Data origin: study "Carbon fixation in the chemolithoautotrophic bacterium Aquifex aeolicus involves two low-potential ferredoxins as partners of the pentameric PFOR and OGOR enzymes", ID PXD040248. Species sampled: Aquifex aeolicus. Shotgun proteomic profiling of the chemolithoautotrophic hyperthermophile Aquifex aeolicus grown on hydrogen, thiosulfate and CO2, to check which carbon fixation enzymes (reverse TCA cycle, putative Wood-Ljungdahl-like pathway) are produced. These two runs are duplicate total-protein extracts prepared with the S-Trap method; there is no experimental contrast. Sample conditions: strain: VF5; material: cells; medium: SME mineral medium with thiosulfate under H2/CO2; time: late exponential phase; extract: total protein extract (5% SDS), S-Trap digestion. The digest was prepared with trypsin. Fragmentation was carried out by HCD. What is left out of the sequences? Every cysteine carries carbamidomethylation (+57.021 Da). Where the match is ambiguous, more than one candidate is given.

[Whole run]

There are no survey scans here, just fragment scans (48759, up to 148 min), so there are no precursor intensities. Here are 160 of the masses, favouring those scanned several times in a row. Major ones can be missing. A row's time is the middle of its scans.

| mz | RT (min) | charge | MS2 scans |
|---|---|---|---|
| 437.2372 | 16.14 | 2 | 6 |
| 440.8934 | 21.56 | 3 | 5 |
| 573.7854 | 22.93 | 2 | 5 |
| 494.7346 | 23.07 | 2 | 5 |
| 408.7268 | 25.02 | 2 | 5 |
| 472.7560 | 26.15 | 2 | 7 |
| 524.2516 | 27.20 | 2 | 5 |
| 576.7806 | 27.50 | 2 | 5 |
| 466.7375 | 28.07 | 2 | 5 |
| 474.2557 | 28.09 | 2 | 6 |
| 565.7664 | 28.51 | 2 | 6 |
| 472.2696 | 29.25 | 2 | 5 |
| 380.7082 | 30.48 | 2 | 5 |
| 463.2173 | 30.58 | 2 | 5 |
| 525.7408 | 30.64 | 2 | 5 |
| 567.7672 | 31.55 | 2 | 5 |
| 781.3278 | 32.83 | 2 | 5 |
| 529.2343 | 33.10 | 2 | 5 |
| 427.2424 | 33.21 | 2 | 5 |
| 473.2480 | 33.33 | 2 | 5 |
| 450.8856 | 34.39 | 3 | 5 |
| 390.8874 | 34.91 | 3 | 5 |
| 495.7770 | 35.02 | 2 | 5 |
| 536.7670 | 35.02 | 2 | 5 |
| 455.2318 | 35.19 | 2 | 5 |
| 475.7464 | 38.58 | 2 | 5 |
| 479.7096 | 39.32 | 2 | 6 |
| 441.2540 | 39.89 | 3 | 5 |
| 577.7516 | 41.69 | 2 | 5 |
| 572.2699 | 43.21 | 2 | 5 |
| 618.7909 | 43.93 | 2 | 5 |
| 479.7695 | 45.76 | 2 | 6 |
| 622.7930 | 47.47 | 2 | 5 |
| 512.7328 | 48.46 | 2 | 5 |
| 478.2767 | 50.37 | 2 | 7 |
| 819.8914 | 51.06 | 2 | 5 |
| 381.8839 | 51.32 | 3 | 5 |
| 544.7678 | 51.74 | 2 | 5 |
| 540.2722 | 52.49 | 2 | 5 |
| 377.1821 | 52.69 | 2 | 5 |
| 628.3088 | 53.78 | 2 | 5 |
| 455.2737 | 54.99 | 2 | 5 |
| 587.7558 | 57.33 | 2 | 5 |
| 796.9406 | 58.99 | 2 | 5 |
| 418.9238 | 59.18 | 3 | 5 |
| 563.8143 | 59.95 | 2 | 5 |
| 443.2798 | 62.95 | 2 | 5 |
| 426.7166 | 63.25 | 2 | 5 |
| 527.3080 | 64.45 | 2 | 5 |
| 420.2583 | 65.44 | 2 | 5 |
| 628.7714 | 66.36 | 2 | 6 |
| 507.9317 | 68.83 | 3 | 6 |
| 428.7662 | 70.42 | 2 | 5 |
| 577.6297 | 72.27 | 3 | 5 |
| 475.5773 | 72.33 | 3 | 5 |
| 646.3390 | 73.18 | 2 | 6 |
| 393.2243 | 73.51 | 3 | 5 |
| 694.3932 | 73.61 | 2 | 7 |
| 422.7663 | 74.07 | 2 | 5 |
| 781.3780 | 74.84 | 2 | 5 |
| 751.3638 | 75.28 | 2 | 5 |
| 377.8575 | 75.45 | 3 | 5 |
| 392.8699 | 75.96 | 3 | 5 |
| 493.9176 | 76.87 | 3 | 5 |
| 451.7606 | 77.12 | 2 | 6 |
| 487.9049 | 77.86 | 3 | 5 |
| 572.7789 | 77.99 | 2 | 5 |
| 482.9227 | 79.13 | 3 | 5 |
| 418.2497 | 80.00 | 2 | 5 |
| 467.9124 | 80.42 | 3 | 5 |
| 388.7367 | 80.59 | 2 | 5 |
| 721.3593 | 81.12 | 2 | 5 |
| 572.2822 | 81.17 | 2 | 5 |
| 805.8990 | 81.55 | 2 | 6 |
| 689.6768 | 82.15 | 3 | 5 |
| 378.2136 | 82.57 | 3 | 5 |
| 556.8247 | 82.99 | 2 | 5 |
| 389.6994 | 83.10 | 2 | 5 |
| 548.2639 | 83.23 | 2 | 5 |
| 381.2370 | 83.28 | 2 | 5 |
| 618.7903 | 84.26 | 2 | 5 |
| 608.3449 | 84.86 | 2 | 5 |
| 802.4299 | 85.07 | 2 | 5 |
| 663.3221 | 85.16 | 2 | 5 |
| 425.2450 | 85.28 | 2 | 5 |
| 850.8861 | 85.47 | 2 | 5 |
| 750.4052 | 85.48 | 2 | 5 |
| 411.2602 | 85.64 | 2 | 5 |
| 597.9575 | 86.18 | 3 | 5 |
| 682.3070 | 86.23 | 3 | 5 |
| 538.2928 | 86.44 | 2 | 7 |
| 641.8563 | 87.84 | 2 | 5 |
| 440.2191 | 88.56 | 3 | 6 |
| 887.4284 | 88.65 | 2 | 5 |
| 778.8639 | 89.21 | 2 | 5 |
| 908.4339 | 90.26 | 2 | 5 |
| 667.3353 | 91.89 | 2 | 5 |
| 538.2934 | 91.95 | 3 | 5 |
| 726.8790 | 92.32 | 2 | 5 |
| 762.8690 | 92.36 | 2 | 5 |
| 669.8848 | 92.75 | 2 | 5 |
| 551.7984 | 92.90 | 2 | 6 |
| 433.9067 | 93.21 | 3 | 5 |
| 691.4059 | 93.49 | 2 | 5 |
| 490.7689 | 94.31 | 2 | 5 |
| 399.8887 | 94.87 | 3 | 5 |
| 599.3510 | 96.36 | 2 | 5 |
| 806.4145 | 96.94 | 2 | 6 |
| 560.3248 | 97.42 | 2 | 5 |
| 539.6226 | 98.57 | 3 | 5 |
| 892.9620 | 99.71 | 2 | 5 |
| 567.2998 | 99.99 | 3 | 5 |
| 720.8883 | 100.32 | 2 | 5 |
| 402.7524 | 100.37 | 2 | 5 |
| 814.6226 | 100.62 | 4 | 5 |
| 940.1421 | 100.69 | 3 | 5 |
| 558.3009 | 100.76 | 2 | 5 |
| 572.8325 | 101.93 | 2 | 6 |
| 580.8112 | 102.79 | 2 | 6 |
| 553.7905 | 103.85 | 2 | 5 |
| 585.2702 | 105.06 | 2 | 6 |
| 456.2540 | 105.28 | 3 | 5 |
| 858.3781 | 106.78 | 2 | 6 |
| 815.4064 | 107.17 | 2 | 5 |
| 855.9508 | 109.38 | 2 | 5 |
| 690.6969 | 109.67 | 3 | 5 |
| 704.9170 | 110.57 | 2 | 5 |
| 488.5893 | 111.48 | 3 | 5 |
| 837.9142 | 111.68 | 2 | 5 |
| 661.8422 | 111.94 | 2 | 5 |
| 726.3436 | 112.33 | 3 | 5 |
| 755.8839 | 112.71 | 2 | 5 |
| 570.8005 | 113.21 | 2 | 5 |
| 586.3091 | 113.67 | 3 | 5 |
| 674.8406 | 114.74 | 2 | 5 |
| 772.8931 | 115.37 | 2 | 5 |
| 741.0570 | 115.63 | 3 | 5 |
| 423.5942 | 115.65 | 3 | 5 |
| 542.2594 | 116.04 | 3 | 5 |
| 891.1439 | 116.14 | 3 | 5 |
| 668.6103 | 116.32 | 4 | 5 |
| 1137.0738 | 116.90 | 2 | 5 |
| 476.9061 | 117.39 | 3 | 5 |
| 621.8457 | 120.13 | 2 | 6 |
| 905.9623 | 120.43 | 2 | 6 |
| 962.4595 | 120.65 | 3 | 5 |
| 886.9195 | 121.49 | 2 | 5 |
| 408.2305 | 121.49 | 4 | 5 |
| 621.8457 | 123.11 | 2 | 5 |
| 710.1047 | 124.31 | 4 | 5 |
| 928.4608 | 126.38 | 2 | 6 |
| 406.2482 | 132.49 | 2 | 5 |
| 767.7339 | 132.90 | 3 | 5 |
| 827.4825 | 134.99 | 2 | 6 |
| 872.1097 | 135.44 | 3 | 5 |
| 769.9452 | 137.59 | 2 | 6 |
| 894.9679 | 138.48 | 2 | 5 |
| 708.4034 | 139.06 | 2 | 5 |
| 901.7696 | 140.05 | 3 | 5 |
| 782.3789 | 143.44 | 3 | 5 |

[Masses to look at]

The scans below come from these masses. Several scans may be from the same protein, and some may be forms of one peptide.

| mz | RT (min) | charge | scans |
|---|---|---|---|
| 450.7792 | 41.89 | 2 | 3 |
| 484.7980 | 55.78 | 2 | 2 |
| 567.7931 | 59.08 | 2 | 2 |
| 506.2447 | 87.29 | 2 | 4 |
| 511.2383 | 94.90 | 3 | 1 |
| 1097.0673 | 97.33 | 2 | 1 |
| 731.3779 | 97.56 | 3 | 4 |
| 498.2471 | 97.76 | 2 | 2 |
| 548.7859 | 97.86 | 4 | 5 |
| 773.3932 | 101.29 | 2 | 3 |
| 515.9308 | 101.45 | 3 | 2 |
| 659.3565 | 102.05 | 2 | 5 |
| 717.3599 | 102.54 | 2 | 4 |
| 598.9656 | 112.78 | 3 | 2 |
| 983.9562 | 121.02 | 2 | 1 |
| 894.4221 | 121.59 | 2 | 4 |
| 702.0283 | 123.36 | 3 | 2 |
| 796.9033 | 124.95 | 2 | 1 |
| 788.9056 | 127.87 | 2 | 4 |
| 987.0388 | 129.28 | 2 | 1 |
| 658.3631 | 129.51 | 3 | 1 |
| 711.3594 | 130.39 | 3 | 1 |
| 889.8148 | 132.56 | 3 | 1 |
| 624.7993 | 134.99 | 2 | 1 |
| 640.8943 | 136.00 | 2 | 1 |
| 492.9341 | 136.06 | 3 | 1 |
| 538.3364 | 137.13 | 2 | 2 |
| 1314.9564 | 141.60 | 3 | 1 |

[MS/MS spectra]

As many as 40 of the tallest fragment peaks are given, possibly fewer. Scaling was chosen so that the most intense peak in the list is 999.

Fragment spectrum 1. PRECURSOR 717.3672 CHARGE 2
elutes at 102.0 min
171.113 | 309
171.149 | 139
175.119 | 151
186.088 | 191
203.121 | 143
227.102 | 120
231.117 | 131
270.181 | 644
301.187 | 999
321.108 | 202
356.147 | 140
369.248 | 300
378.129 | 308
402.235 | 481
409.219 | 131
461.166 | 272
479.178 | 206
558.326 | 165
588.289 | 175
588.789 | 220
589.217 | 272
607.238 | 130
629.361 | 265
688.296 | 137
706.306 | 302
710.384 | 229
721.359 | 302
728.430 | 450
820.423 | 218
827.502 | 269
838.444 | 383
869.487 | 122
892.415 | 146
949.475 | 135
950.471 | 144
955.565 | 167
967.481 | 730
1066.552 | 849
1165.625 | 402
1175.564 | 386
Fragment annotation:
- 301.187: y3
- 402.235: y4
- 558.326: y6
- 629.361: y7
- 728.430: y8
- 827.502: y9
- 955.565: y10
- 321.108: b2
- 378.129: b3
- 479.178: b4
- 607.238: b5
- 706.306: b6
- 461.166: b4-18
- 688.296: b6-18
- 171.113: int(VA)
- 270.181: int(VVA)
Putative peptide: (+27.99)-EYGTQVVAGVTPGK (0.90)

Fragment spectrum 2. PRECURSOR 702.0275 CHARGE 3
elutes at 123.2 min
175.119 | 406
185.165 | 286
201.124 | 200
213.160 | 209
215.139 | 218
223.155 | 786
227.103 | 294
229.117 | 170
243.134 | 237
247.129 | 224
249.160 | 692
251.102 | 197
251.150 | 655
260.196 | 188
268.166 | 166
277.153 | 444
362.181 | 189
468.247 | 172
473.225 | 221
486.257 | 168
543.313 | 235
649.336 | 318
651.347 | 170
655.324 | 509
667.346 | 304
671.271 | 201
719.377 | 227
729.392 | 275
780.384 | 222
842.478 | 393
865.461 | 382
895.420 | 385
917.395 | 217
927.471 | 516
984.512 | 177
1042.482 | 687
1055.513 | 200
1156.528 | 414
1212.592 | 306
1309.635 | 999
Fragment annotation:
- 175.119: y1
- 651.347: y5
- 780.384: y6
- 895.420: y7
- 1042.482: y8
- 1212.592: y10
- 1309.635: y11
- 655.324: y11(2+)
- 719.377: y12(2+)
- 927.471: y16(2+)
- 251.150: b2
- 667.346: b6
- 362.181: b3-18
- 649.336: b6-18
- 223.155: a2
- 201.124: int(SI)
- 215.139: int(IE-28)
- 229.117: int(LD)
- 243.134: int(IE)
- 268.166: int(PGI)
Putative peptide: HIESSIKPGIFDETFLDR (0.99)

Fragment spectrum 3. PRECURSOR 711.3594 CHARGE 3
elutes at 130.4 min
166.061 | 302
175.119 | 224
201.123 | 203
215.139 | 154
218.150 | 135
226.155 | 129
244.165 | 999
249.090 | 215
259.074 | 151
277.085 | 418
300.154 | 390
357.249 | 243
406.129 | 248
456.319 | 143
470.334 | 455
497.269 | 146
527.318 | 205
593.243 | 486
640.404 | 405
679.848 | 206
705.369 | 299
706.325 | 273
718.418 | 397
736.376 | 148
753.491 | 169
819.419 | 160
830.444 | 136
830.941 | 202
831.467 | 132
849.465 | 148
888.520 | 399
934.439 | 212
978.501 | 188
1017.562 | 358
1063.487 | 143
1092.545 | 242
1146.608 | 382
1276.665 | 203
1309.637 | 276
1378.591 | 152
Fragment annotation: no ion series assigned
Putative peptide: unassigned

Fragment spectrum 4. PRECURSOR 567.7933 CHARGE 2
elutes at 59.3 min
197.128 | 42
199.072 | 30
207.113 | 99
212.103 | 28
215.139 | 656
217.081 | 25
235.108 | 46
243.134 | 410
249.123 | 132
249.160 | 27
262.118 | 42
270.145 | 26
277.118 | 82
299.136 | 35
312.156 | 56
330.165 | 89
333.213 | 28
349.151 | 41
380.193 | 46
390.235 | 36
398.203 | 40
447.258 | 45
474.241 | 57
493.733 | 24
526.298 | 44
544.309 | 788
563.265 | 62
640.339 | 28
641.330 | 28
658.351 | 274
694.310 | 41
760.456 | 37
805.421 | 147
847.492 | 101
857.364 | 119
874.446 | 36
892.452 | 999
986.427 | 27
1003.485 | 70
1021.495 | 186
Fragment annotation:
- 333.213: y3
- 390.235: y4
- 447.258: y5
- 544.309: y6
- 658.351: y7
- 805.421: y8
- 892.452: y9
- 1021.495: y10
- 243.134: b2
- 330.165: b3
- 526.298: y6-18
- 640.339: y7-18
- 641.330: y7-17
- 874.446: y9-18
- 1003.485: y10-18
- 312.156: b3-18
- 215.139: a2
- 199.072: int(ES-18)
- 207.113: int(SF-28)
- 212.103: int(NP)
- 217.081: int(ES)
- 235.108: int(SF)
- 262.118: int(FN)
- 299.136: int(PGGS)
- 349.151: int(SFN)
- 398.203: int(PGGSV)
Putative peptide: LESFNPGGSVK (0.99)

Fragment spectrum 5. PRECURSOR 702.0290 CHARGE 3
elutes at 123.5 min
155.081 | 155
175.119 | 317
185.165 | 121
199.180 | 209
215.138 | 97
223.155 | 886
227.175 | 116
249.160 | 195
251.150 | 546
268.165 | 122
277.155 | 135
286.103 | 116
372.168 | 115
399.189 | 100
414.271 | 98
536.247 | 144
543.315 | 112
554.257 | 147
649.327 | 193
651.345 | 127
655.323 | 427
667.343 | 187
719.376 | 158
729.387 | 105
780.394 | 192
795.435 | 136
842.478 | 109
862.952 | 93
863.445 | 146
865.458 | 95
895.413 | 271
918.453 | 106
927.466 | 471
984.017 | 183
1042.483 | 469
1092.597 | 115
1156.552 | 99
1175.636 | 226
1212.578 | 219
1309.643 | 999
Same precursor as scan 2 and at about the same time. The peaks in common include scan 2's y6, y7, y8, y10, y11, y11(2+), y12(2+) and y16(2+).
Fragment annotation:
- 175.119: y1
- 651.345: y5
- 780.394: y6
- 895.413: y7
- 1042.483: y8
- 1212.578: y10
- 1309.643: y11
- 655.323: y11(2+)
- 719.376: y12(2+)
- 862.952: y15(2+)
- 927.466: y16(2+)
- 984.017: y17(2+)
- 251.150: b2
- 554.257: b5
- 667.343: b6
- 795.435: b7
- 918.453: y16-18(2+)
- 536.247: b5-18
- 649.327: b6-18
- 223.155: a2
- 155.081: int(PG)
- 268.165: int(PGI)
Putative peptide: HIESSIKPGIFDETFLDR (0.99)

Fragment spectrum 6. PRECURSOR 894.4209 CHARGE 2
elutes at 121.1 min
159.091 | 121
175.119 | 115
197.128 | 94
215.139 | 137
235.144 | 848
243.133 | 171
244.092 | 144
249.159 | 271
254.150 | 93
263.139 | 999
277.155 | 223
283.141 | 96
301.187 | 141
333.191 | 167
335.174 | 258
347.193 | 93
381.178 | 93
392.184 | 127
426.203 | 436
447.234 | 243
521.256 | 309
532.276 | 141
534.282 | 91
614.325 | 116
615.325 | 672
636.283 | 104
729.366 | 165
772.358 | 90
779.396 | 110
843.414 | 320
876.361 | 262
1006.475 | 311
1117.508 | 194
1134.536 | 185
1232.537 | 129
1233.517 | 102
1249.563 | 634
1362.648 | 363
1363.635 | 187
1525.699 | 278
Fragment annotation:
- 333.191: y2
- 447.234: y3
- 615.325: y5
- 729.366: y6
- 843.414: y7
- 1006.475: y8
- 1134.536: y9
- 1249.563: y10
- 1362.648: y11
- 1525.699: y12
- 263.139: b2
- 426.203: b3
- 1117.508: y9-17
- 1232.537: y10-17
- 235.144: a2
- 244.092: int(DQ)
- 249.159: int(YL-28)
- 277.155: int(YL)
- 283.141: int(NPA)
- 392.184: int(YLD)
- 159.091: imm W
Putative peptide: YVYLDQYNNPANWK (0.99)

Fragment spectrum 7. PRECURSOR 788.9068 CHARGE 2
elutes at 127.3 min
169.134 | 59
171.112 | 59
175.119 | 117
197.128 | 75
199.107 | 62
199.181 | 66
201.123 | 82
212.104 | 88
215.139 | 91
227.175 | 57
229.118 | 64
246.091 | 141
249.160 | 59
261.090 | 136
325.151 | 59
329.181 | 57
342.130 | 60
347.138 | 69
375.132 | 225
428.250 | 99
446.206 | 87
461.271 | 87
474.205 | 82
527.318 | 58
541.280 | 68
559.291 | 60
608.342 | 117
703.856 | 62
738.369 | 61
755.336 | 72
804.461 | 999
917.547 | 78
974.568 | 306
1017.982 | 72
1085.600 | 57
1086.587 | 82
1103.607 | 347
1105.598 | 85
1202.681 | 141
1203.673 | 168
Fragment annotation:
- 461.271: y4
- 608.342: y5
- 804.461: y7
- 917.547: y8
- 974.568: y9
- 1103.607: y10
- 1202.681: y11
- 246.091: b3
- 375.132: b4
- 474.205: b5
- 1085.600: y10-18
- 1086.587: y10-17
- 755.336: b8-18
- 347.138: a4
- 446.206: a5
- 169.134: int(PV-28)
- 171.112: int(GI)
- 197.128: int(PV)
- 201.123: int(TV)
- 229.118: int(EV)
- 261.090: int(ME)
- 559.291: int(PVFNT)
Putative peptide: GGMEVEGIPVFNTVK (0.99)

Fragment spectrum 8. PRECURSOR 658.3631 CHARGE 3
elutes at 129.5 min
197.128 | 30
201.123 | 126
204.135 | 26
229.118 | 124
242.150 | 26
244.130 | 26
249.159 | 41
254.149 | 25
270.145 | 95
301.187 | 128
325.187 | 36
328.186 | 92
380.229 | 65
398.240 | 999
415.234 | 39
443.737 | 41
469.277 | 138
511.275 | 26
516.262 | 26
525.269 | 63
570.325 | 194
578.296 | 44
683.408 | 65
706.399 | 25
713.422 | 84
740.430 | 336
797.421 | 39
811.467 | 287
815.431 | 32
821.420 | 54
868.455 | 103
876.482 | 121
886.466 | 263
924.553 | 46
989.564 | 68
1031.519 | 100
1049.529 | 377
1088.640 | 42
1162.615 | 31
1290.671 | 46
Fragment annotation:
- 204.135: y2
- 301.187: y3
- 398.240: y4
- 469.277: y5
- 570.325: y6
- 683.408: y7
- 740.430: y8
- 811.467: y9
- 924.553: y10
- 229.118: b2
- 815.431: b7
- 886.466: b8
- 443.737: b8(2+)
- 1049.529: b9
- 525.269: b9(2+)
- 1162.615: b10
- 1290.671: b12
- 380.229: y4-18
- 797.421: b7-18
- 868.455: b8-18
- 1031.519: b9-18
- 516.262: b9-18(2+)
- 201.123: a2
- 197.128: int(PV)
- 242.150: int(IAG)
- 244.130: int(DK)
- 270.145: int(TAP)
- 415.234: int(PVFA)
- 578.296: int(PVFAY)
Putative peptide: EVDKPVFAYIAGITAPPGK (0.99)

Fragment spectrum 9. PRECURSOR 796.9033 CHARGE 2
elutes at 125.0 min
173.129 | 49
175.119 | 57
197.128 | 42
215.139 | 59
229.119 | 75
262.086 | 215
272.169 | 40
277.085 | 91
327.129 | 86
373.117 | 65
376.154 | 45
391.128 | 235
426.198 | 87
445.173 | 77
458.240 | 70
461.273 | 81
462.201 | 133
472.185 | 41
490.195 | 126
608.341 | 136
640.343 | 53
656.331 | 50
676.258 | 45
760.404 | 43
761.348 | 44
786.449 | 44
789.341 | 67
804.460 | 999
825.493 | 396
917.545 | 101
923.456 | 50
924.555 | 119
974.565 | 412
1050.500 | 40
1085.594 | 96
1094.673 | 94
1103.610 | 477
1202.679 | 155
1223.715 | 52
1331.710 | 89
Relative to scan 7, this peptide measures about 15.99 Da heavier. Recurring here: that scan's y4, y5, y7, y8, y9, y10 and y11. Moved by the same mass: scan 7's b3 to 262.086, b4 to 391.128, b5 to 490.195.
Fragment annotation:
- 461.273: y4
- 608.341: y5
- 804.460: y7
- 917.545: y8
- 974.565: y9
- 1103.610: y10
- 1202.679: y11
- 1331.710: y12
- 262.086: b3
- 391.128: b4
- 490.195: b5
- 676.258: b7
- 789.341: b8
- 786.449: y7-18
- 1085.594: y10-18
- 327.129: b4-64
- 373.117: b4-18
- 426.198: b5-64
- 472.185: b5-18
- 462.201: a5
- 761.348: a8
- 197.128: int(PV)
- 229.119: int(EV)
- 277.085: int(M(+15.99)E)
- 376.154: int(M(+15.99)EV)
- 458.240: int(PVFN)
Putative peptide: GGM(+15.99)EVEGIPVFNTVK (0.99)

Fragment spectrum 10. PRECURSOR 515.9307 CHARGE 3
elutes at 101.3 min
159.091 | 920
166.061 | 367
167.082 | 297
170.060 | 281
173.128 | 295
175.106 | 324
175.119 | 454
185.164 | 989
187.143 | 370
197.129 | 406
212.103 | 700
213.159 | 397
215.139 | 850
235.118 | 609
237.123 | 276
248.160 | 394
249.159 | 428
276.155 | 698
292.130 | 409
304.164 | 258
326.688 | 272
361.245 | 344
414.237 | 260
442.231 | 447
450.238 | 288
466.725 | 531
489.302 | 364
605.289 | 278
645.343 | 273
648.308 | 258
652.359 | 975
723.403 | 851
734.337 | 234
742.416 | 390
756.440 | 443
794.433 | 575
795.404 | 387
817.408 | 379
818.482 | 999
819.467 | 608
Fragment annotation:
- 248.160: y2
- 361.245: y3
- 489.302: y4
- 652.359: y5
- 326.688: y5(2+)
- 723.403: y6
- 794.433: y7
- 442.231: b5-18
- 605.289: b6-18
- 734.337: b7-18
Putative peptide: SGTLTYEAAYQLTK (0.90)

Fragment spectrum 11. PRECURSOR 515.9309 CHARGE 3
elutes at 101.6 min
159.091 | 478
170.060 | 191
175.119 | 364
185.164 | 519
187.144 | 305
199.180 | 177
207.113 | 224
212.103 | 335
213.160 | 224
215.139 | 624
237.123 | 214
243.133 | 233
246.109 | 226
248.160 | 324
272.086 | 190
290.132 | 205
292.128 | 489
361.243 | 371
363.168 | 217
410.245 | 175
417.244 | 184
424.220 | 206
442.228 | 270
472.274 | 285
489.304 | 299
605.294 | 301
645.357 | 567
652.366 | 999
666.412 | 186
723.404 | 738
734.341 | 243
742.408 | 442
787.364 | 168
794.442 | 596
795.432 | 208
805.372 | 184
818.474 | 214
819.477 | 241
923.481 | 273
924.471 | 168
Same precursor as scan 10 and at about the same time. Recurring here: scan 10's y2, y3, y4, y5, y6 and y7.
Fragment annotation:
- 248.160: y2
- 361.243: y3
- 489.304: y4
- 652.366: y5
- 723.404: y6
- 794.442: y7
- 923.481: y8
- 246.109: b3
- 472.274: y4-17
- 442.228: b5-18
- 605.294: b6-18
- 734.341: b7-18
- 805.372: b8-18
- 363.168: int(AYQ)
Putative peptide: SGTLTYEAAYQLTK (0.99)

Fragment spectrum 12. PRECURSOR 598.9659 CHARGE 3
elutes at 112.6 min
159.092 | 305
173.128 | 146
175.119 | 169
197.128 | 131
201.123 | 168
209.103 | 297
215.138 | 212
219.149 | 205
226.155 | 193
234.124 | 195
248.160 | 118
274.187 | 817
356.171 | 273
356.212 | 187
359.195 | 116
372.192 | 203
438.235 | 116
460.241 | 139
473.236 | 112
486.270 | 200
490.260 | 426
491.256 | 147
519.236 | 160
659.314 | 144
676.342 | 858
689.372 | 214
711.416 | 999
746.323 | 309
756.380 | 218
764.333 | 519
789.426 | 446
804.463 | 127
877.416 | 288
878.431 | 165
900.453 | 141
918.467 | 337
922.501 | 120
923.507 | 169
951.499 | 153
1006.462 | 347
Fragment annotation:
- 248.160: y2
- 490.260: y4
- 676.342: y5
- 789.426: y6
- 918.467: y7
- 209.103: b2
- 356.171: b3
- 519.236: b4
- 764.333: b7
- 877.416: b8
- 1006.462: b9
- 359.195: y3-17
- 473.236: y4-17
- 659.314: y5-17
- 900.453: y7-18
- 746.323: b7-18
- 159.092: imm W
Putative peptide: AHFYSTGIEIWNQTK (0.99)

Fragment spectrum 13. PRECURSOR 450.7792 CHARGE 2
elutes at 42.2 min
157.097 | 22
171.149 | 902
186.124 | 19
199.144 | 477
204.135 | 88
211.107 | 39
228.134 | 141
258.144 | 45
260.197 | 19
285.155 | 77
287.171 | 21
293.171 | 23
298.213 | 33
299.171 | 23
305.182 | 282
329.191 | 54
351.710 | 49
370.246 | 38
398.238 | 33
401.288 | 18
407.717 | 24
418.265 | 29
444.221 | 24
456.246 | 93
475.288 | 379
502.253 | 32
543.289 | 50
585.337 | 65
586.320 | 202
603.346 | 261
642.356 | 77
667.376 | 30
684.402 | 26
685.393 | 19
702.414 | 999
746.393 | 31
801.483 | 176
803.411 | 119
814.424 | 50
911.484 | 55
Fragment annotation:
- 204.135: y2
- 305.182: y3
- 418.265: y4
- 475.288: y5
- 603.346: y6
- 702.414: y7
- 351.710: y7(2+)
- 801.483: y8
- 199.144: b2
- 298.213: b3
- 186.124: y2-18
- 287.171: y3-18
- 585.337: y6-18
- 586.320: y6-17
- 293.171: y6-18(2+)
- 684.402: y7-18
- 685.393: y7-17
- 171.149: a2
- 228.134: int(VQ)
- 285.155: int(VQG)
- 299.171: int(QGI)
- 398.238: int(VQGI)
Putative peptide: VVVQGITGK (0.99)

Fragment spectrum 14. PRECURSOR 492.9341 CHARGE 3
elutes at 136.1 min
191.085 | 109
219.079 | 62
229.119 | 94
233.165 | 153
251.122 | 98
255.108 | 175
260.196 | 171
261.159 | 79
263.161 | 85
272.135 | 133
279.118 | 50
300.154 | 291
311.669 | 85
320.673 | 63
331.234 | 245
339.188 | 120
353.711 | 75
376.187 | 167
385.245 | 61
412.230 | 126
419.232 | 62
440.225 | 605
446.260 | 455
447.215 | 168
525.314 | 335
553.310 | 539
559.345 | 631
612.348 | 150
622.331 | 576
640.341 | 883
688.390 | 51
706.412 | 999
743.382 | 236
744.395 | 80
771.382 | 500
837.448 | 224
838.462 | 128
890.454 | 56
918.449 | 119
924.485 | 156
Fragment annotation:
- 260.196: y2
- 331.234: y3
- 446.260: y4
- 559.345: y5
- 706.412: y6
- 353.711: y6(2+)
- 837.448: y7
- 419.232: y7(2+)
- 924.485: y8
- 272.135: b2
- 440.225: b4
- 553.310: b5
- 640.341: b6
- 320.673: b6(2+)
- 771.382: b7
- 918.449: b8
- 255.108: b2-17
- 622.331: b6-18
- 311.669: b6-18(2+)
- 412.230: a4
- 525.314: a5
- 612.348: a6
- 743.382: a7
- 890.454: a8
- 191.085: int(SM-28)
- 219.079: int(SM)
- 229.119: int(LD)
- 233.165: int(FL-28)
- 251.122: int(MF-28)
- 261.159: int(FL)
- 279.118: int(MF)
- 300.154: int(LDA)
- 376.187: int(FLD)
Putative peptide: DRPALSMFLDALK (0.99)

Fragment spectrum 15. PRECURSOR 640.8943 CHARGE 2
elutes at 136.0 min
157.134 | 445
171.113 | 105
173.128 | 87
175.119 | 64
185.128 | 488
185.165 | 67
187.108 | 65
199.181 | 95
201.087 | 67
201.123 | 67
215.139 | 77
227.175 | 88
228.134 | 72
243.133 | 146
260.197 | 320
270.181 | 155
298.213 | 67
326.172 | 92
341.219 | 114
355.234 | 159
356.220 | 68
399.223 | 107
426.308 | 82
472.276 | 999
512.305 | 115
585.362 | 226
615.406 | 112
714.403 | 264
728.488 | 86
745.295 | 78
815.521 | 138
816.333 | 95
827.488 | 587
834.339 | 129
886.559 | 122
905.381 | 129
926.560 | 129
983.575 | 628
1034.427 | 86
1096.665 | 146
Fragment annotation:
- 260.197: y2
- 472.276: y4
- 585.362: y5
- 714.403: y6
- 827.488: y7
- 926.560: y8
- 983.575: y9
- 1096.665: y10
- 185.128: b2
- 298.213: b3
- 355.234: b4
- 157.134: a2
- 171.113: int(IG)
- 199.181: int(LI-28)
- 215.139: int(IE-28)
- 227.175: int(LI)
- 243.133: int(IE)
- 270.181: int(IGV)
- 326.172: int(IPD)
- 356.220: int(IEI)
- 399.223: int(GVIE)
Putative peptide: ALIGVIEIPDLK (0.99)
Likely interfering peptide: EGYHFEAAEASLELLIK, 3+, precursor 640.66. Ions: y5 615.406, y6 728.488, y7 815.521, b7 834.339, y8 886.559, b8 905.381, b9 1034.427

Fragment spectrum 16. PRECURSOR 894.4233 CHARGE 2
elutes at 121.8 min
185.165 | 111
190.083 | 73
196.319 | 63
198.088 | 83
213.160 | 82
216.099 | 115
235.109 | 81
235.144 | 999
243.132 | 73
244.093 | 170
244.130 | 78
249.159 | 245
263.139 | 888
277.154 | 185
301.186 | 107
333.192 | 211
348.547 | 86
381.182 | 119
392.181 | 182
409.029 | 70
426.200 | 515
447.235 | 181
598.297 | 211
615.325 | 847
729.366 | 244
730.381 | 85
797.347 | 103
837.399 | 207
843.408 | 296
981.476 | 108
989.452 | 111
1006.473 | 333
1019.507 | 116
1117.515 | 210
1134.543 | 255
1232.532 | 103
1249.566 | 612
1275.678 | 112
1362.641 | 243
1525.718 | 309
The same precursor as scan 6. Recurring here: scan 6's y5, y6, y7, y8, y9, y10, y11 and y12.
Fragment annotation:
- 333.192: y2
- 447.235: y3
- 615.325: y5
- 729.366: y6
- 843.408: y7
- 1006.473: y8
- 1134.543: y9
- 1249.566: y10
- 1362.641: y11
- 1525.718: y12
- 263.139: b2
- 426.200: b3
- 598.297: y5-17
- 989.452: y8-17
- 1117.515: y9-17
- 1232.532: y10-17
- 235.144: a2
- 216.099: int(DQ-28)
- 244.093: int(DQ)
- 249.159: int(YL-28)
- 277.154: int(YL)
- 392.181: int(YLD)
Putative peptide: YVYLDQYNNPANWK (0.99)

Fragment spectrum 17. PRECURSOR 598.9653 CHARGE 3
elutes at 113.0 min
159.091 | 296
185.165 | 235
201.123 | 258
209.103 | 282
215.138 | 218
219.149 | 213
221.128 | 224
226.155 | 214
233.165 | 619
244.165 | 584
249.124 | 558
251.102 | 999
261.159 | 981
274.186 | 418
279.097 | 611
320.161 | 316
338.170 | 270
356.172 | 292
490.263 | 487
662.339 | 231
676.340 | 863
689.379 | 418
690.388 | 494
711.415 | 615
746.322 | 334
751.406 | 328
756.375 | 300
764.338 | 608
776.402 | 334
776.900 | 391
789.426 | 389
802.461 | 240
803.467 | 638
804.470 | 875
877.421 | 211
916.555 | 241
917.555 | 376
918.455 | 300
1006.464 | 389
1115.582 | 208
The same precursor as scan 12 and at about the same time. The peaks in common include scan 12's b2, b3, b7, b8, b9, y4, y5 and y6.
Fragment annotation:
- 490.263: y4
- 676.340: y5
- 789.426: y6
- 209.103: b2
- 356.172: b3
- 764.338: b7
- 877.421: b8
- 1006.464: b9
- 746.322: b7-18
- 159.091: imm W
Putative peptide: AHFYSTGIEIWNQTK (0.99)

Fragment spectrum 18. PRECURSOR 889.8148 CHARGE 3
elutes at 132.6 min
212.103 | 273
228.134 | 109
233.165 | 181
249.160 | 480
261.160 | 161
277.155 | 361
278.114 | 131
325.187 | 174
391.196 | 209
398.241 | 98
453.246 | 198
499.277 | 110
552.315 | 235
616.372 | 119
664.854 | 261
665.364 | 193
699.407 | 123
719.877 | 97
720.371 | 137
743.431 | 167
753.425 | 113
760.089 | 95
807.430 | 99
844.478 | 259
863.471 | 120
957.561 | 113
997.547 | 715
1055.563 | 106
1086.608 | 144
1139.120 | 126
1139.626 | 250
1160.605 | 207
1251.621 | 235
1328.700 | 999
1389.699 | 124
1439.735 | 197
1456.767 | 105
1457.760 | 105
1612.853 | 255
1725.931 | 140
Fragment annotation:
- 616.372: y6
- 753.425: y7
- 997.547: y9
- 499.277: y9(2+)
- 1160.605: y10
- 1328.700: y12
- 664.854: y12(2+)
- 1456.767: y13
- 1612.853: y15
- 1725.931: y16
- 863.471: y16(2+)
- 1139.120: y21(2+)
- 277.155: b2
- 391.196: b3
- 1439.735: y13-17
- 719.877: y13-18(2+)
- 720.371: y13-17(2+)
- 249.160: a2
- 212.103: int(NP)
- 228.134: int(NI)
- 278.114: int(YN)
- 325.187: int(PNI)
- 398.241: int(QVIG)
- 453.246: int(PNIQ)
- 552.315: int(PNIQV)
- 1139.626: y21(2+)+i
- 1457.760: y13+i
Putative peptide: IYNPNIQVIGVQPAYPFHGIEGLK (0.90)

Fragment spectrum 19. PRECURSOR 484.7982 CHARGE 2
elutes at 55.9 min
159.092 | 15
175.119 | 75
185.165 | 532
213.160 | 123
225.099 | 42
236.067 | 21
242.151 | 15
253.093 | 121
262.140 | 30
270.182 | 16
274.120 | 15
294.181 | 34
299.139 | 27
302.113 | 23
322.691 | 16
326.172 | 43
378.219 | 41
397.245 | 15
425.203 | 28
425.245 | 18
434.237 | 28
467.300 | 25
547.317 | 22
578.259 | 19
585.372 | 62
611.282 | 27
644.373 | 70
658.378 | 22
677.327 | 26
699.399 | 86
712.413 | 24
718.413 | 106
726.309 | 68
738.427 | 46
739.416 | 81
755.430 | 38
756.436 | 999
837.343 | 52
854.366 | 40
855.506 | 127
Fragment annotation:
- 175.119: y1
- 585.372: y5
- 756.436: y7
- 855.506: y8
- 213.160: b2
- 270.182: b3
- 467.300: y4-17
- 738.427: y7-18
- 739.416: y7-17
- 185.165: a2
Putative peptide: LVGNTPLVR (0.99)

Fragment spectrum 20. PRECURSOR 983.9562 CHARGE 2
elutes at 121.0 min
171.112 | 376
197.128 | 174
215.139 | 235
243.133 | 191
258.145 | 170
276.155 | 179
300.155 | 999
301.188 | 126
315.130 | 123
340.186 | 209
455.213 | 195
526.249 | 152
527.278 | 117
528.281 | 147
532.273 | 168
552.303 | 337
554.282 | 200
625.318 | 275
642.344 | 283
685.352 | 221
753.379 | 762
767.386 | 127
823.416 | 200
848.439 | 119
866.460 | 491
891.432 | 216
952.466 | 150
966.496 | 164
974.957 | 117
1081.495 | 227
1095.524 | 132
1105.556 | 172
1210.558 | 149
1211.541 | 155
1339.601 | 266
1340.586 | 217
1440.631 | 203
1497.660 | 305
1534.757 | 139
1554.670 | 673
Fragment annotation:
- 276.155: y2
- 552.303: y4
- 823.416: y7
- 952.466: y8
- 1081.495: y9
- 1210.558: y10
- 1339.601: y11
- 1440.631: y12
- 1497.660: y13
- 1554.670: y14
- 171.112: b2
- 300.155: b3
- 527.278: b6
- 258.145: y2-18
- 974.957: precursor-18(2+)
- 215.139: int(EI-28)
- 243.133: int(EI)
Putative peptide: IGEIGGTEEEEAAEYIEK (0.99)

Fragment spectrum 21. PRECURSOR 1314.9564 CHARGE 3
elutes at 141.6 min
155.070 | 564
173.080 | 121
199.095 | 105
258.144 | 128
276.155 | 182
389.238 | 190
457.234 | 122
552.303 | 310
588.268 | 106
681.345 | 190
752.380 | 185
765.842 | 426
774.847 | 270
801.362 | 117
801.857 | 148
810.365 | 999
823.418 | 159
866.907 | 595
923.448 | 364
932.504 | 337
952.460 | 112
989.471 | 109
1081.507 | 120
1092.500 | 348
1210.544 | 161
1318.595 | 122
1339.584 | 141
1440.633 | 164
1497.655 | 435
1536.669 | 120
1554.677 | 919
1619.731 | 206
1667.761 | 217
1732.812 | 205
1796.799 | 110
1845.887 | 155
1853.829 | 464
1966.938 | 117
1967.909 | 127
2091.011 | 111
Against scan 20, the neutral mass is about 1975.95 Da heavier. Shared peaks include that scan's y7, y8, y9, y10, y11, y12, y13 and y14.
Fragment annotation:
- 276.155: y2
- 389.238: y3
- 552.303: y4
- 681.345: y5
- 752.380: y6
- 823.418: y7
- 952.460: y8
- 1081.507: y9
- 1210.544: y10
- 1339.584: y11
- 1440.633: y12
- 1497.655: y13
- 1554.677: y14
- 1667.761: y15
- 1796.799: y16
- 1853.829: y17
- 588.268: b5
- 1092.500: b9
- 1318.595: b11
- 774.847: b13(2+)
- 1619.731: b14
- 810.365: b14(2+)
- 1732.812: b15
- 866.907: b15(2+)
- 1845.887: b16
- 923.448: b16(2+)
- 258.144: y2-18
- 1536.669: y14-18
- 765.842: b13-18(2+)
- 801.362: b14-18(2+)
- 801.857: b14-17(2+)
Putative peptide: DVIEMFNKDPETEAILMIGEIGGTEEEEAAEYIEK (0.99)

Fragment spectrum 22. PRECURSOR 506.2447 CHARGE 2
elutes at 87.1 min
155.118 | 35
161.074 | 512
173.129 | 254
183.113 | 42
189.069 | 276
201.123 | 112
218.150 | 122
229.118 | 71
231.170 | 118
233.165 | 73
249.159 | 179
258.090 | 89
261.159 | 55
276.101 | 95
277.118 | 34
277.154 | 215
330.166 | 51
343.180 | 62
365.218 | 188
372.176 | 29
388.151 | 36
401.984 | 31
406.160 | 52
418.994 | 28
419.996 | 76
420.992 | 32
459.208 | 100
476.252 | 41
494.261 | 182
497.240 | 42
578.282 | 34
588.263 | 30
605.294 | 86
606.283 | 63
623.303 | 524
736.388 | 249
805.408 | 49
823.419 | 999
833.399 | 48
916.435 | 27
Fragment annotation:
- 261.159: y2
- 497.240: precursor-18(2+)
Putative peptide: DVIEM(+15.99)FNK (0.60)

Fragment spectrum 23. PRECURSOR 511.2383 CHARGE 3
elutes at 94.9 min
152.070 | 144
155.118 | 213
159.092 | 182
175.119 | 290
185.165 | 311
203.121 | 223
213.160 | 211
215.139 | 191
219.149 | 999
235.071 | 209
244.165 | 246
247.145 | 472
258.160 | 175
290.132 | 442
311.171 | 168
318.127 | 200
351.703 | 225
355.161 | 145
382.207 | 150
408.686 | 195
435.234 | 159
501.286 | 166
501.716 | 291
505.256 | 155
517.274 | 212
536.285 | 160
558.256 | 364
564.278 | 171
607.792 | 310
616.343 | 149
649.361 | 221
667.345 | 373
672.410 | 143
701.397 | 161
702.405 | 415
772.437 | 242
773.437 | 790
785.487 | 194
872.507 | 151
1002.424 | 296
Fragment annotation:
- 175.119: y1
- 435.234: y3
- 564.278: y4
- 408.686: y6(2+)
- 1002.424: y8
- 501.716: y8(2+)
- 558.256: y9(2+)
- 607.792: y10(2+)
- 318.127: b2
- 290.132: a2
- 159.092: imm W
Putative peptide: MWVLGEHDEPYR (0.99)

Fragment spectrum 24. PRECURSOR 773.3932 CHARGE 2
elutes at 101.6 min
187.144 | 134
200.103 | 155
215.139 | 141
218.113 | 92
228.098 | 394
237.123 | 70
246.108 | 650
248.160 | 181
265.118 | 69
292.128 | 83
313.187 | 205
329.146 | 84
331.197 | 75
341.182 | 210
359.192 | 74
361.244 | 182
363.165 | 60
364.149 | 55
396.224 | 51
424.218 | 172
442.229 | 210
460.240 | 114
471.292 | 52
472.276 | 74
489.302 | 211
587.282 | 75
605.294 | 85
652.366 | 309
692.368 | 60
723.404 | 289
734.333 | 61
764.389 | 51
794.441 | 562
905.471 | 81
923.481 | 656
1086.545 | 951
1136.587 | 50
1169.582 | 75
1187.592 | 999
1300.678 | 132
Same neutral mass as scan 11, at another charge and at about the same time. Shared peaks include scan 11's b3, y2, y3, y4, y5, y6, y7 and y8.
Fragment annotation:
- 248.160: y2
- 361.244: y3
- 489.302: y4
- 652.366: y5
- 723.404: y6
- 794.441: y7
- 923.481: y8
- 1086.545: y9
- 1187.592: y10
- 1300.678: y11
- 246.108: b3
- 359.192: b4
- 460.240: b5
- 471.292: y4-18
- 472.276: y4-17
- 905.471: y8-18
- 1169.582: y10-18
- 228.098: b3-18
- 341.182: b4-18
- 442.229: b5-18
- 605.294: b6-18
- 734.333: b7-18
- 218.113: a3
- 331.197: a4
- 764.389: precursor-18(2+)
- 187.144: int(TL-28)
- 215.139: int(TL)
- 237.123: int(TY-28)
- 265.118: int(TY)
- 292.128: int(YQ)
- 363.165: int(AYQ)
- 364.149: int(YEA)
Putative peptide: SGTLTYEAAYQLTK (0.99)

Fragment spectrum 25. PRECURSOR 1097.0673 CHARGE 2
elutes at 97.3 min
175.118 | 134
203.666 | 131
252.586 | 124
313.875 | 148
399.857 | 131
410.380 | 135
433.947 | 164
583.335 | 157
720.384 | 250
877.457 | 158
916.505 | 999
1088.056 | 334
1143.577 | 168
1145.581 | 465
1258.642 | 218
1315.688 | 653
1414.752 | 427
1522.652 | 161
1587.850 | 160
Fragment annotation:
- 175.118: y1
- 583.335: y5
- 720.384: y6
- 916.505: y8
- 1145.581: y11
- 1258.642: y12
- 1315.688: y13
- 1414.752: y14
- 877.457: b9
- 1143.577: b13-18
- 1088.056: precursor-17(2+)
Putative peptide: YGLGQSTAVGIGGDPVHGLTHR as its M+1 isotope (0.90)

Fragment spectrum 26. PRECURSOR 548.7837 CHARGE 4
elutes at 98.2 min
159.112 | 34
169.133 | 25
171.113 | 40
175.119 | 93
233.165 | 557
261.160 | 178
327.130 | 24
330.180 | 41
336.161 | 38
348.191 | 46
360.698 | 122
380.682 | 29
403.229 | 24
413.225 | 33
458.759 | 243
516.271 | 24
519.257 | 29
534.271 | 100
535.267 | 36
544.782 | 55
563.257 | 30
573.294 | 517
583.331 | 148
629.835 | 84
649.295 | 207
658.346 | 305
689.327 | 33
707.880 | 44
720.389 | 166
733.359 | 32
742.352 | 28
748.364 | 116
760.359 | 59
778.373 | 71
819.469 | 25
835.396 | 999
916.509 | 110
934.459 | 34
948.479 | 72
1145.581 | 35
Fragment annotation:
- 175.119: y1
- 413.225: y3
- 583.331: y5
- 720.389: y6
- 360.698: y6(2+)
- 916.509: y8
- 458.759: y8(2+)
- 516.271: y9(2+)
- 544.782: y10(2+)
- 1145.581: y11
- 573.294: y11(2+)
- 629.835: y12(2+)
- 658.346: y13(2+)
- 707.880: y14(2+)
- 519.257: b5
- 778.373: b8
- 934.459: b10
- 689.327: b7-18
- 760.359: b8-18
- 171.113: int(GL)
- 327.130: int(GGDP)
Putative peptide: YGLGQSTAVGIGGDPVHGLTHR (0.99)

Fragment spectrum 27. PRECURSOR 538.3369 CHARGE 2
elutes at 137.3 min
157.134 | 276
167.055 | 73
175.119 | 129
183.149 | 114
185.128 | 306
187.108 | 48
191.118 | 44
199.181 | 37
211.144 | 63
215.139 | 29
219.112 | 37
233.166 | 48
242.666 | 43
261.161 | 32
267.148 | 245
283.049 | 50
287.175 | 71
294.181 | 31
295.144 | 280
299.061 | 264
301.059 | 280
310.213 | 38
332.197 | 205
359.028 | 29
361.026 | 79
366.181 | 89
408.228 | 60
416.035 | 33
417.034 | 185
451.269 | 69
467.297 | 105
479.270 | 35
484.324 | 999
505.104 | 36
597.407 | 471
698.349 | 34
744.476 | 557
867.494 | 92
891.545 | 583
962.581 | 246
Fragment annotation:
- 175.119: y1
- 484.324: y4
- 242.666: y4(2+)
- 597.407: y5
- 744.476: y6
- 891.545: y7
- 962.581: y8
- 185.128: b2
- 332.197: b3
- 479.270: b4
- 467.297: y4-17
- 157.134: a2
- 451.269: a4
- 183.149: int(IP-28)
- 191.118: int(AF-28)
- 211.144: int(IP)
- 219.112: int(AF)
- 233.166: int(FI-28)
- 261.161: int(FI)
- 267.148: int(FF-28)
- 295.144: int(FF)
- 310.213: int(PLV)
- 366.181: int(AFF)
- 408.228: int(FFI)
Putative peptide: LAFFIPLVR (0.99)

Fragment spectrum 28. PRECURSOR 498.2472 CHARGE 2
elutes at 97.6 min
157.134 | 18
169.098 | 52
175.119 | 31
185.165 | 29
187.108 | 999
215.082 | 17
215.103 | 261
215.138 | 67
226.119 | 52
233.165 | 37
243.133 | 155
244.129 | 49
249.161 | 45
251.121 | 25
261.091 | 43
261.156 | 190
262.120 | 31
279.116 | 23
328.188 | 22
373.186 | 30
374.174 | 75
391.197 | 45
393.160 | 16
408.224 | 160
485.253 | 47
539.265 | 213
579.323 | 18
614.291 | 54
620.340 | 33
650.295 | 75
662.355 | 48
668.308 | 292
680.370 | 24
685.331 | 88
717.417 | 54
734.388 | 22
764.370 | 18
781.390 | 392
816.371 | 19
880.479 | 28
Fragment annotation:
- 261.156: y2
- 408.224: y3
- 539.265: y4
- 668.308: y5
- 781.390: y6
- 391.197: y6(2+)
- 215.103: b2
- 328.188: b3
- 244.129: y2-17
- 650.295: y5-18
- 764.370: y6-17
- 187.108: a2
- 215.138: int(IE-28)
- 243.133: int(IE)
- 251.121: int(MF-28)
- 261.091: int(EM)
- 262.120: int(FN)
- 279.116: int(MF)
- 374.174: int(IEM)
- 393.160: int(MFN)
Putative peptide: DVIEMFNK (0.99)

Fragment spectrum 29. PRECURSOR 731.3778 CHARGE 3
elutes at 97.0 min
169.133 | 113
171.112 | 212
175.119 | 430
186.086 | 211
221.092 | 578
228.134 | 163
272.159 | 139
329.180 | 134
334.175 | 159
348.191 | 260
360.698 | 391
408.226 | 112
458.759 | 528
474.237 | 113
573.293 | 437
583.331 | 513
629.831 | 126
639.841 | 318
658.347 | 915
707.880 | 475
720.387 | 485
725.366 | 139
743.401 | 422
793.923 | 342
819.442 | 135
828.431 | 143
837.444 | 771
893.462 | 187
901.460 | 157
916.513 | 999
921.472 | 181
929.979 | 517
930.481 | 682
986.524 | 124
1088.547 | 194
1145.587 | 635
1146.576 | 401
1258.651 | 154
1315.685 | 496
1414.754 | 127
The same neutral mass as scan 26, in a different charge state. The peaks in common include that scan's y6(2+), y8, y8(2+), y11, y11(2+), y12(2+), y13(2+) and y14(2+).
Fragment annotation:
- 175.119: y1
- 583.331: y5
- 720.387: y6
- 360.698: y6(2+)
- 916.513: y8
- 458.759: y8(2+)
- 1145.587: y11
- 573.293: y11(2+)
- 629.831: y12(2+)
- 1315.685: y13
- 658.347: y13(2+)
- 1414.754: y14
- 707.880: y14(2+)
- 743.401: y15(2+)
- 793.923: y16(2+)
- 837.444: y17(2+)
- 901.460: y18(2+)
- 929.979: y19(2+)
- 986.524: y20(2+)
- 221.092: b2
- 334.175: b3
- 828.431: y17-18(2+)
- 921.472: y19-17(2+)
- 171.112: int(GL)
- 186.086: int(GQ)
- 228.134: int(GLG)
- 272.159: int(TAV)
- 329.180: int(TAVG)
- 930.481: y19(2+)+i
Putative peptide: YGLGQSTAVGIGGDPVHGLTHR (0.99)

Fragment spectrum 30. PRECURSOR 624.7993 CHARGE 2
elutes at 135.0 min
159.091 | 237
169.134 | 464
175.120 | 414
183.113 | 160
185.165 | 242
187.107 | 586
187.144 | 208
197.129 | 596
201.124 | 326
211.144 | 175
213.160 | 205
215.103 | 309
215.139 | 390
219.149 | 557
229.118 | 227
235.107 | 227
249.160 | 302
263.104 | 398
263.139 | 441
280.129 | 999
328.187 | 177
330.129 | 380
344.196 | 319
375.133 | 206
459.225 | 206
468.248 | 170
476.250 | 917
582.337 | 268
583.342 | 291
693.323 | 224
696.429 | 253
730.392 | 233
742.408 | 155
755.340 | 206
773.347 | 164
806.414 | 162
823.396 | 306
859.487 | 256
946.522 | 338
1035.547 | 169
Against scan 7, the neutral mass is about 328.21 Da lighter. Recurring here: that scan's b4. Moved by the same mass: scan 7's y5 to 280.129 (y2 here), y7 to 476.250 (y4 here).
Fragment annotation:
- 280.129: y2
- 476.250: y4
- 375.133: b4
- 773.347: b8
- 263.104: y2-17
- 459.225: y4-17
- 755.340: b8-18
- 344.196: int(PVF)
Putative peptide: GGMEVEGIPVFN (0.80)

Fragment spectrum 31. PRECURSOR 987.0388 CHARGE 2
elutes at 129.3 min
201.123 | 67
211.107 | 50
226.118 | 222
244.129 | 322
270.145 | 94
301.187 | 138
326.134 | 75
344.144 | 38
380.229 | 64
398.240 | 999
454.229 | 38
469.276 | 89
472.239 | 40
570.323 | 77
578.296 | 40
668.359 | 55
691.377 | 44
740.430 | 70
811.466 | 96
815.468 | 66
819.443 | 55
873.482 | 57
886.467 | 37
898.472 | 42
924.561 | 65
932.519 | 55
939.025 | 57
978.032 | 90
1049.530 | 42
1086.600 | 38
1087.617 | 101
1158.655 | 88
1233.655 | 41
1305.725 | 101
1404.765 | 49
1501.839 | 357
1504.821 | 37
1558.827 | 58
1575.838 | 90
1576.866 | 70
The same neutral mass as scan 8, in a different charge state and at about the same time. Shared peaks include that scan's b9, y3, y4, y5, y6, y8, y9 and y10.
Fragment annotation:
- 301.187: y3
- 398.240: y4
- 469.276: y5
- 570.323: y6
- 740.430: y8
- 811.466: y9
- 924.561: y10
- 1087.617: y11
- 1158.655: y12
- 1305.725: y13
- 1501.839: y15
- 815.468: y16(2+)
- 344.144: b3
- 472.239: b4
- 668.359: b6
- 886.467: b8
- 1049.530: b9
- 1233.655: b11
- 1504.821: b14
- 1575.838: b15
- 380.229: y4-18
- 211.107: b2-18
- 326.134: b3-18
- 454.229: b4-18
- 1558.827: b15-17
- 201.123: a2
- 978.032: precursor-18(2+)
- 244.129: int(DK)
- 270.145: int(TAP)
- 578.296: int(PVFAY)
- 691.377: int(PVFAYI)
Putative peptide: EVDKPVFAYIAGITAPPGK (0.99)

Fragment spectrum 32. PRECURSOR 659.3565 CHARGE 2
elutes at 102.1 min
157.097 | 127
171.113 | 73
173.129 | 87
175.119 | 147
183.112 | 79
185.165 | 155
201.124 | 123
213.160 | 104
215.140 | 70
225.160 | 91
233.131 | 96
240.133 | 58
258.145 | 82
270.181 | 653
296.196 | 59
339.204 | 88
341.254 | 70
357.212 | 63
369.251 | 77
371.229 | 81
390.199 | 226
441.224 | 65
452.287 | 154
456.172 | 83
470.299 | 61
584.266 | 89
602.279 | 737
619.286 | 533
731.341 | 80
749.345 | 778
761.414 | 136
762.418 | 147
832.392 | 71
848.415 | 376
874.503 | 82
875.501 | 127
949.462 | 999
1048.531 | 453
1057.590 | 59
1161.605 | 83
Fragment annotation:
- 390.199: y4
- 602.279: y6
- 749.345: y7
- 848.415: y8
- 949.462: y9
- 1048.531: y10
- 1161.605: y11
- 157.097: b2
- 270.181: b3
- 369.251: b4
- 470.299: b5
- 258.145: y2-18
- 584.266: y6-18
- 731.341: y7-18
- 452.287: b5-18
- 341.254: a4
- 173.129: int(VT-28)
- 183.112: int(VT-18)
- 185.165: int(VI-28)
- 201.124: int(VT)
- 213.160: int(VI)
- 456.172: int(PDGGE)
Putative peptide: GVIVTVFPDGGEK (0.99)

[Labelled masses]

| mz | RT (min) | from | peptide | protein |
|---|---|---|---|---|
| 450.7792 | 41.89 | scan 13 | VVVQGITGK | sucD |
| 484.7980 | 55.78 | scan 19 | LVGNTPLVR | cysM |
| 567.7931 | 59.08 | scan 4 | LESFNPGGSVK | cysM |
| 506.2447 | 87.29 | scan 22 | DVIEM(+15.99)FNK (uncertain) | sucD, if the peptide is right |
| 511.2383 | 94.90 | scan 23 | MWVLGEHDEPYR | cysM |
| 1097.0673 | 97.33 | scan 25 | YGLGQSTAVGIGGDPVHGLTHR as its M+1 isotope | sucD |
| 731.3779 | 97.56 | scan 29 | YGLGQSTAVGIGGDPVHGLTHR | sucD |
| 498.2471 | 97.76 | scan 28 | DVIEMFNK | sucD |
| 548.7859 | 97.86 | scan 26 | YGLGQSTAVGIGGDPVHGLTHR | sucD |
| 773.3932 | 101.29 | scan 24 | SGTLTYEAAYQLTK | sucD |
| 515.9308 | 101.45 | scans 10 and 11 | SGTLTYEAAYQLTK | sucD |
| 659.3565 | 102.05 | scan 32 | GVIVTVFPDGGEK | cysM |
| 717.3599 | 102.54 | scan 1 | (+27.99)-EYGTQVVAGVTPGK | sucD |
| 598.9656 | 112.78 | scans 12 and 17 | AHFYSTGIEIWNQTK | cysM |
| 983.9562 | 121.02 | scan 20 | IGEIGGTEEEEAAEYIEK | sucD |
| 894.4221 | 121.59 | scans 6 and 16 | YVYLDQYNNPANWK | cysM |
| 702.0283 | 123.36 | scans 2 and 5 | HIESSIKPGIFDETFLDR | cysM |
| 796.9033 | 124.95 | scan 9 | GGM(+15.99)EVEGIPVFNTVK | sucD |
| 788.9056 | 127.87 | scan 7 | GGMEVEGIPVFNTVK | sucD |
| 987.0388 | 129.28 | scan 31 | EVDKPVFAYIAGITAPPGK | sucD |
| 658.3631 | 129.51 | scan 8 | EVDKPVFAYIAGITAPPGK | sucD |
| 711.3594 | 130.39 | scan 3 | no label | - |
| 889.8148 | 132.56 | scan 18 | IYNPNIQVIGVQPAYPFHGIEGLK | cysM |
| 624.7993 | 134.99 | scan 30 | GGMEVEGIPVFN (uncertain) | sucD, if the peptide is right |
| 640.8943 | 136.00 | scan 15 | ALIGVIEIPDLK | nuoN2 |
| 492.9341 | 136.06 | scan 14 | DRPALSMFLDALK | cysM |
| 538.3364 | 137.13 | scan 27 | LAFFIPLVR | nuoN2 |
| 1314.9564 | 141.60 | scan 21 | DVIEMFNKDPETEAILMIGEIGGTEEEEAAEYIEK | sucD |

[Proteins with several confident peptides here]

- Scans 1, 7, 8, 9, 10, 11, 13, 20, 21, 24, 25, 26, 28, 29 and 31: 9 peptides of Succinate--CoA ligase [ADP-forming] subunit alpha (sucD, O67547). These scans cover residues 11-19, 30-58 and 156-245 of its 305 residues. Scans 22 and 30 may belong here too.
- Scans 2, 4, 5, 6, 12, 14, 16, 17, 18, 19, 23 and 32: 9 peptides of Cysteine synthase (cysM, O67507). These scans cover residues 8-19, 28-36, 55-78, 161-189, 214-255 and 304-316 of its 327 residues.
- Scans 15 and 27: 2 peptides of NADH-quinone oxidoreductase subunit N 2 (nuoN2, O67391). These scans cover residues 5-16 and 255-263 of its 488 residues.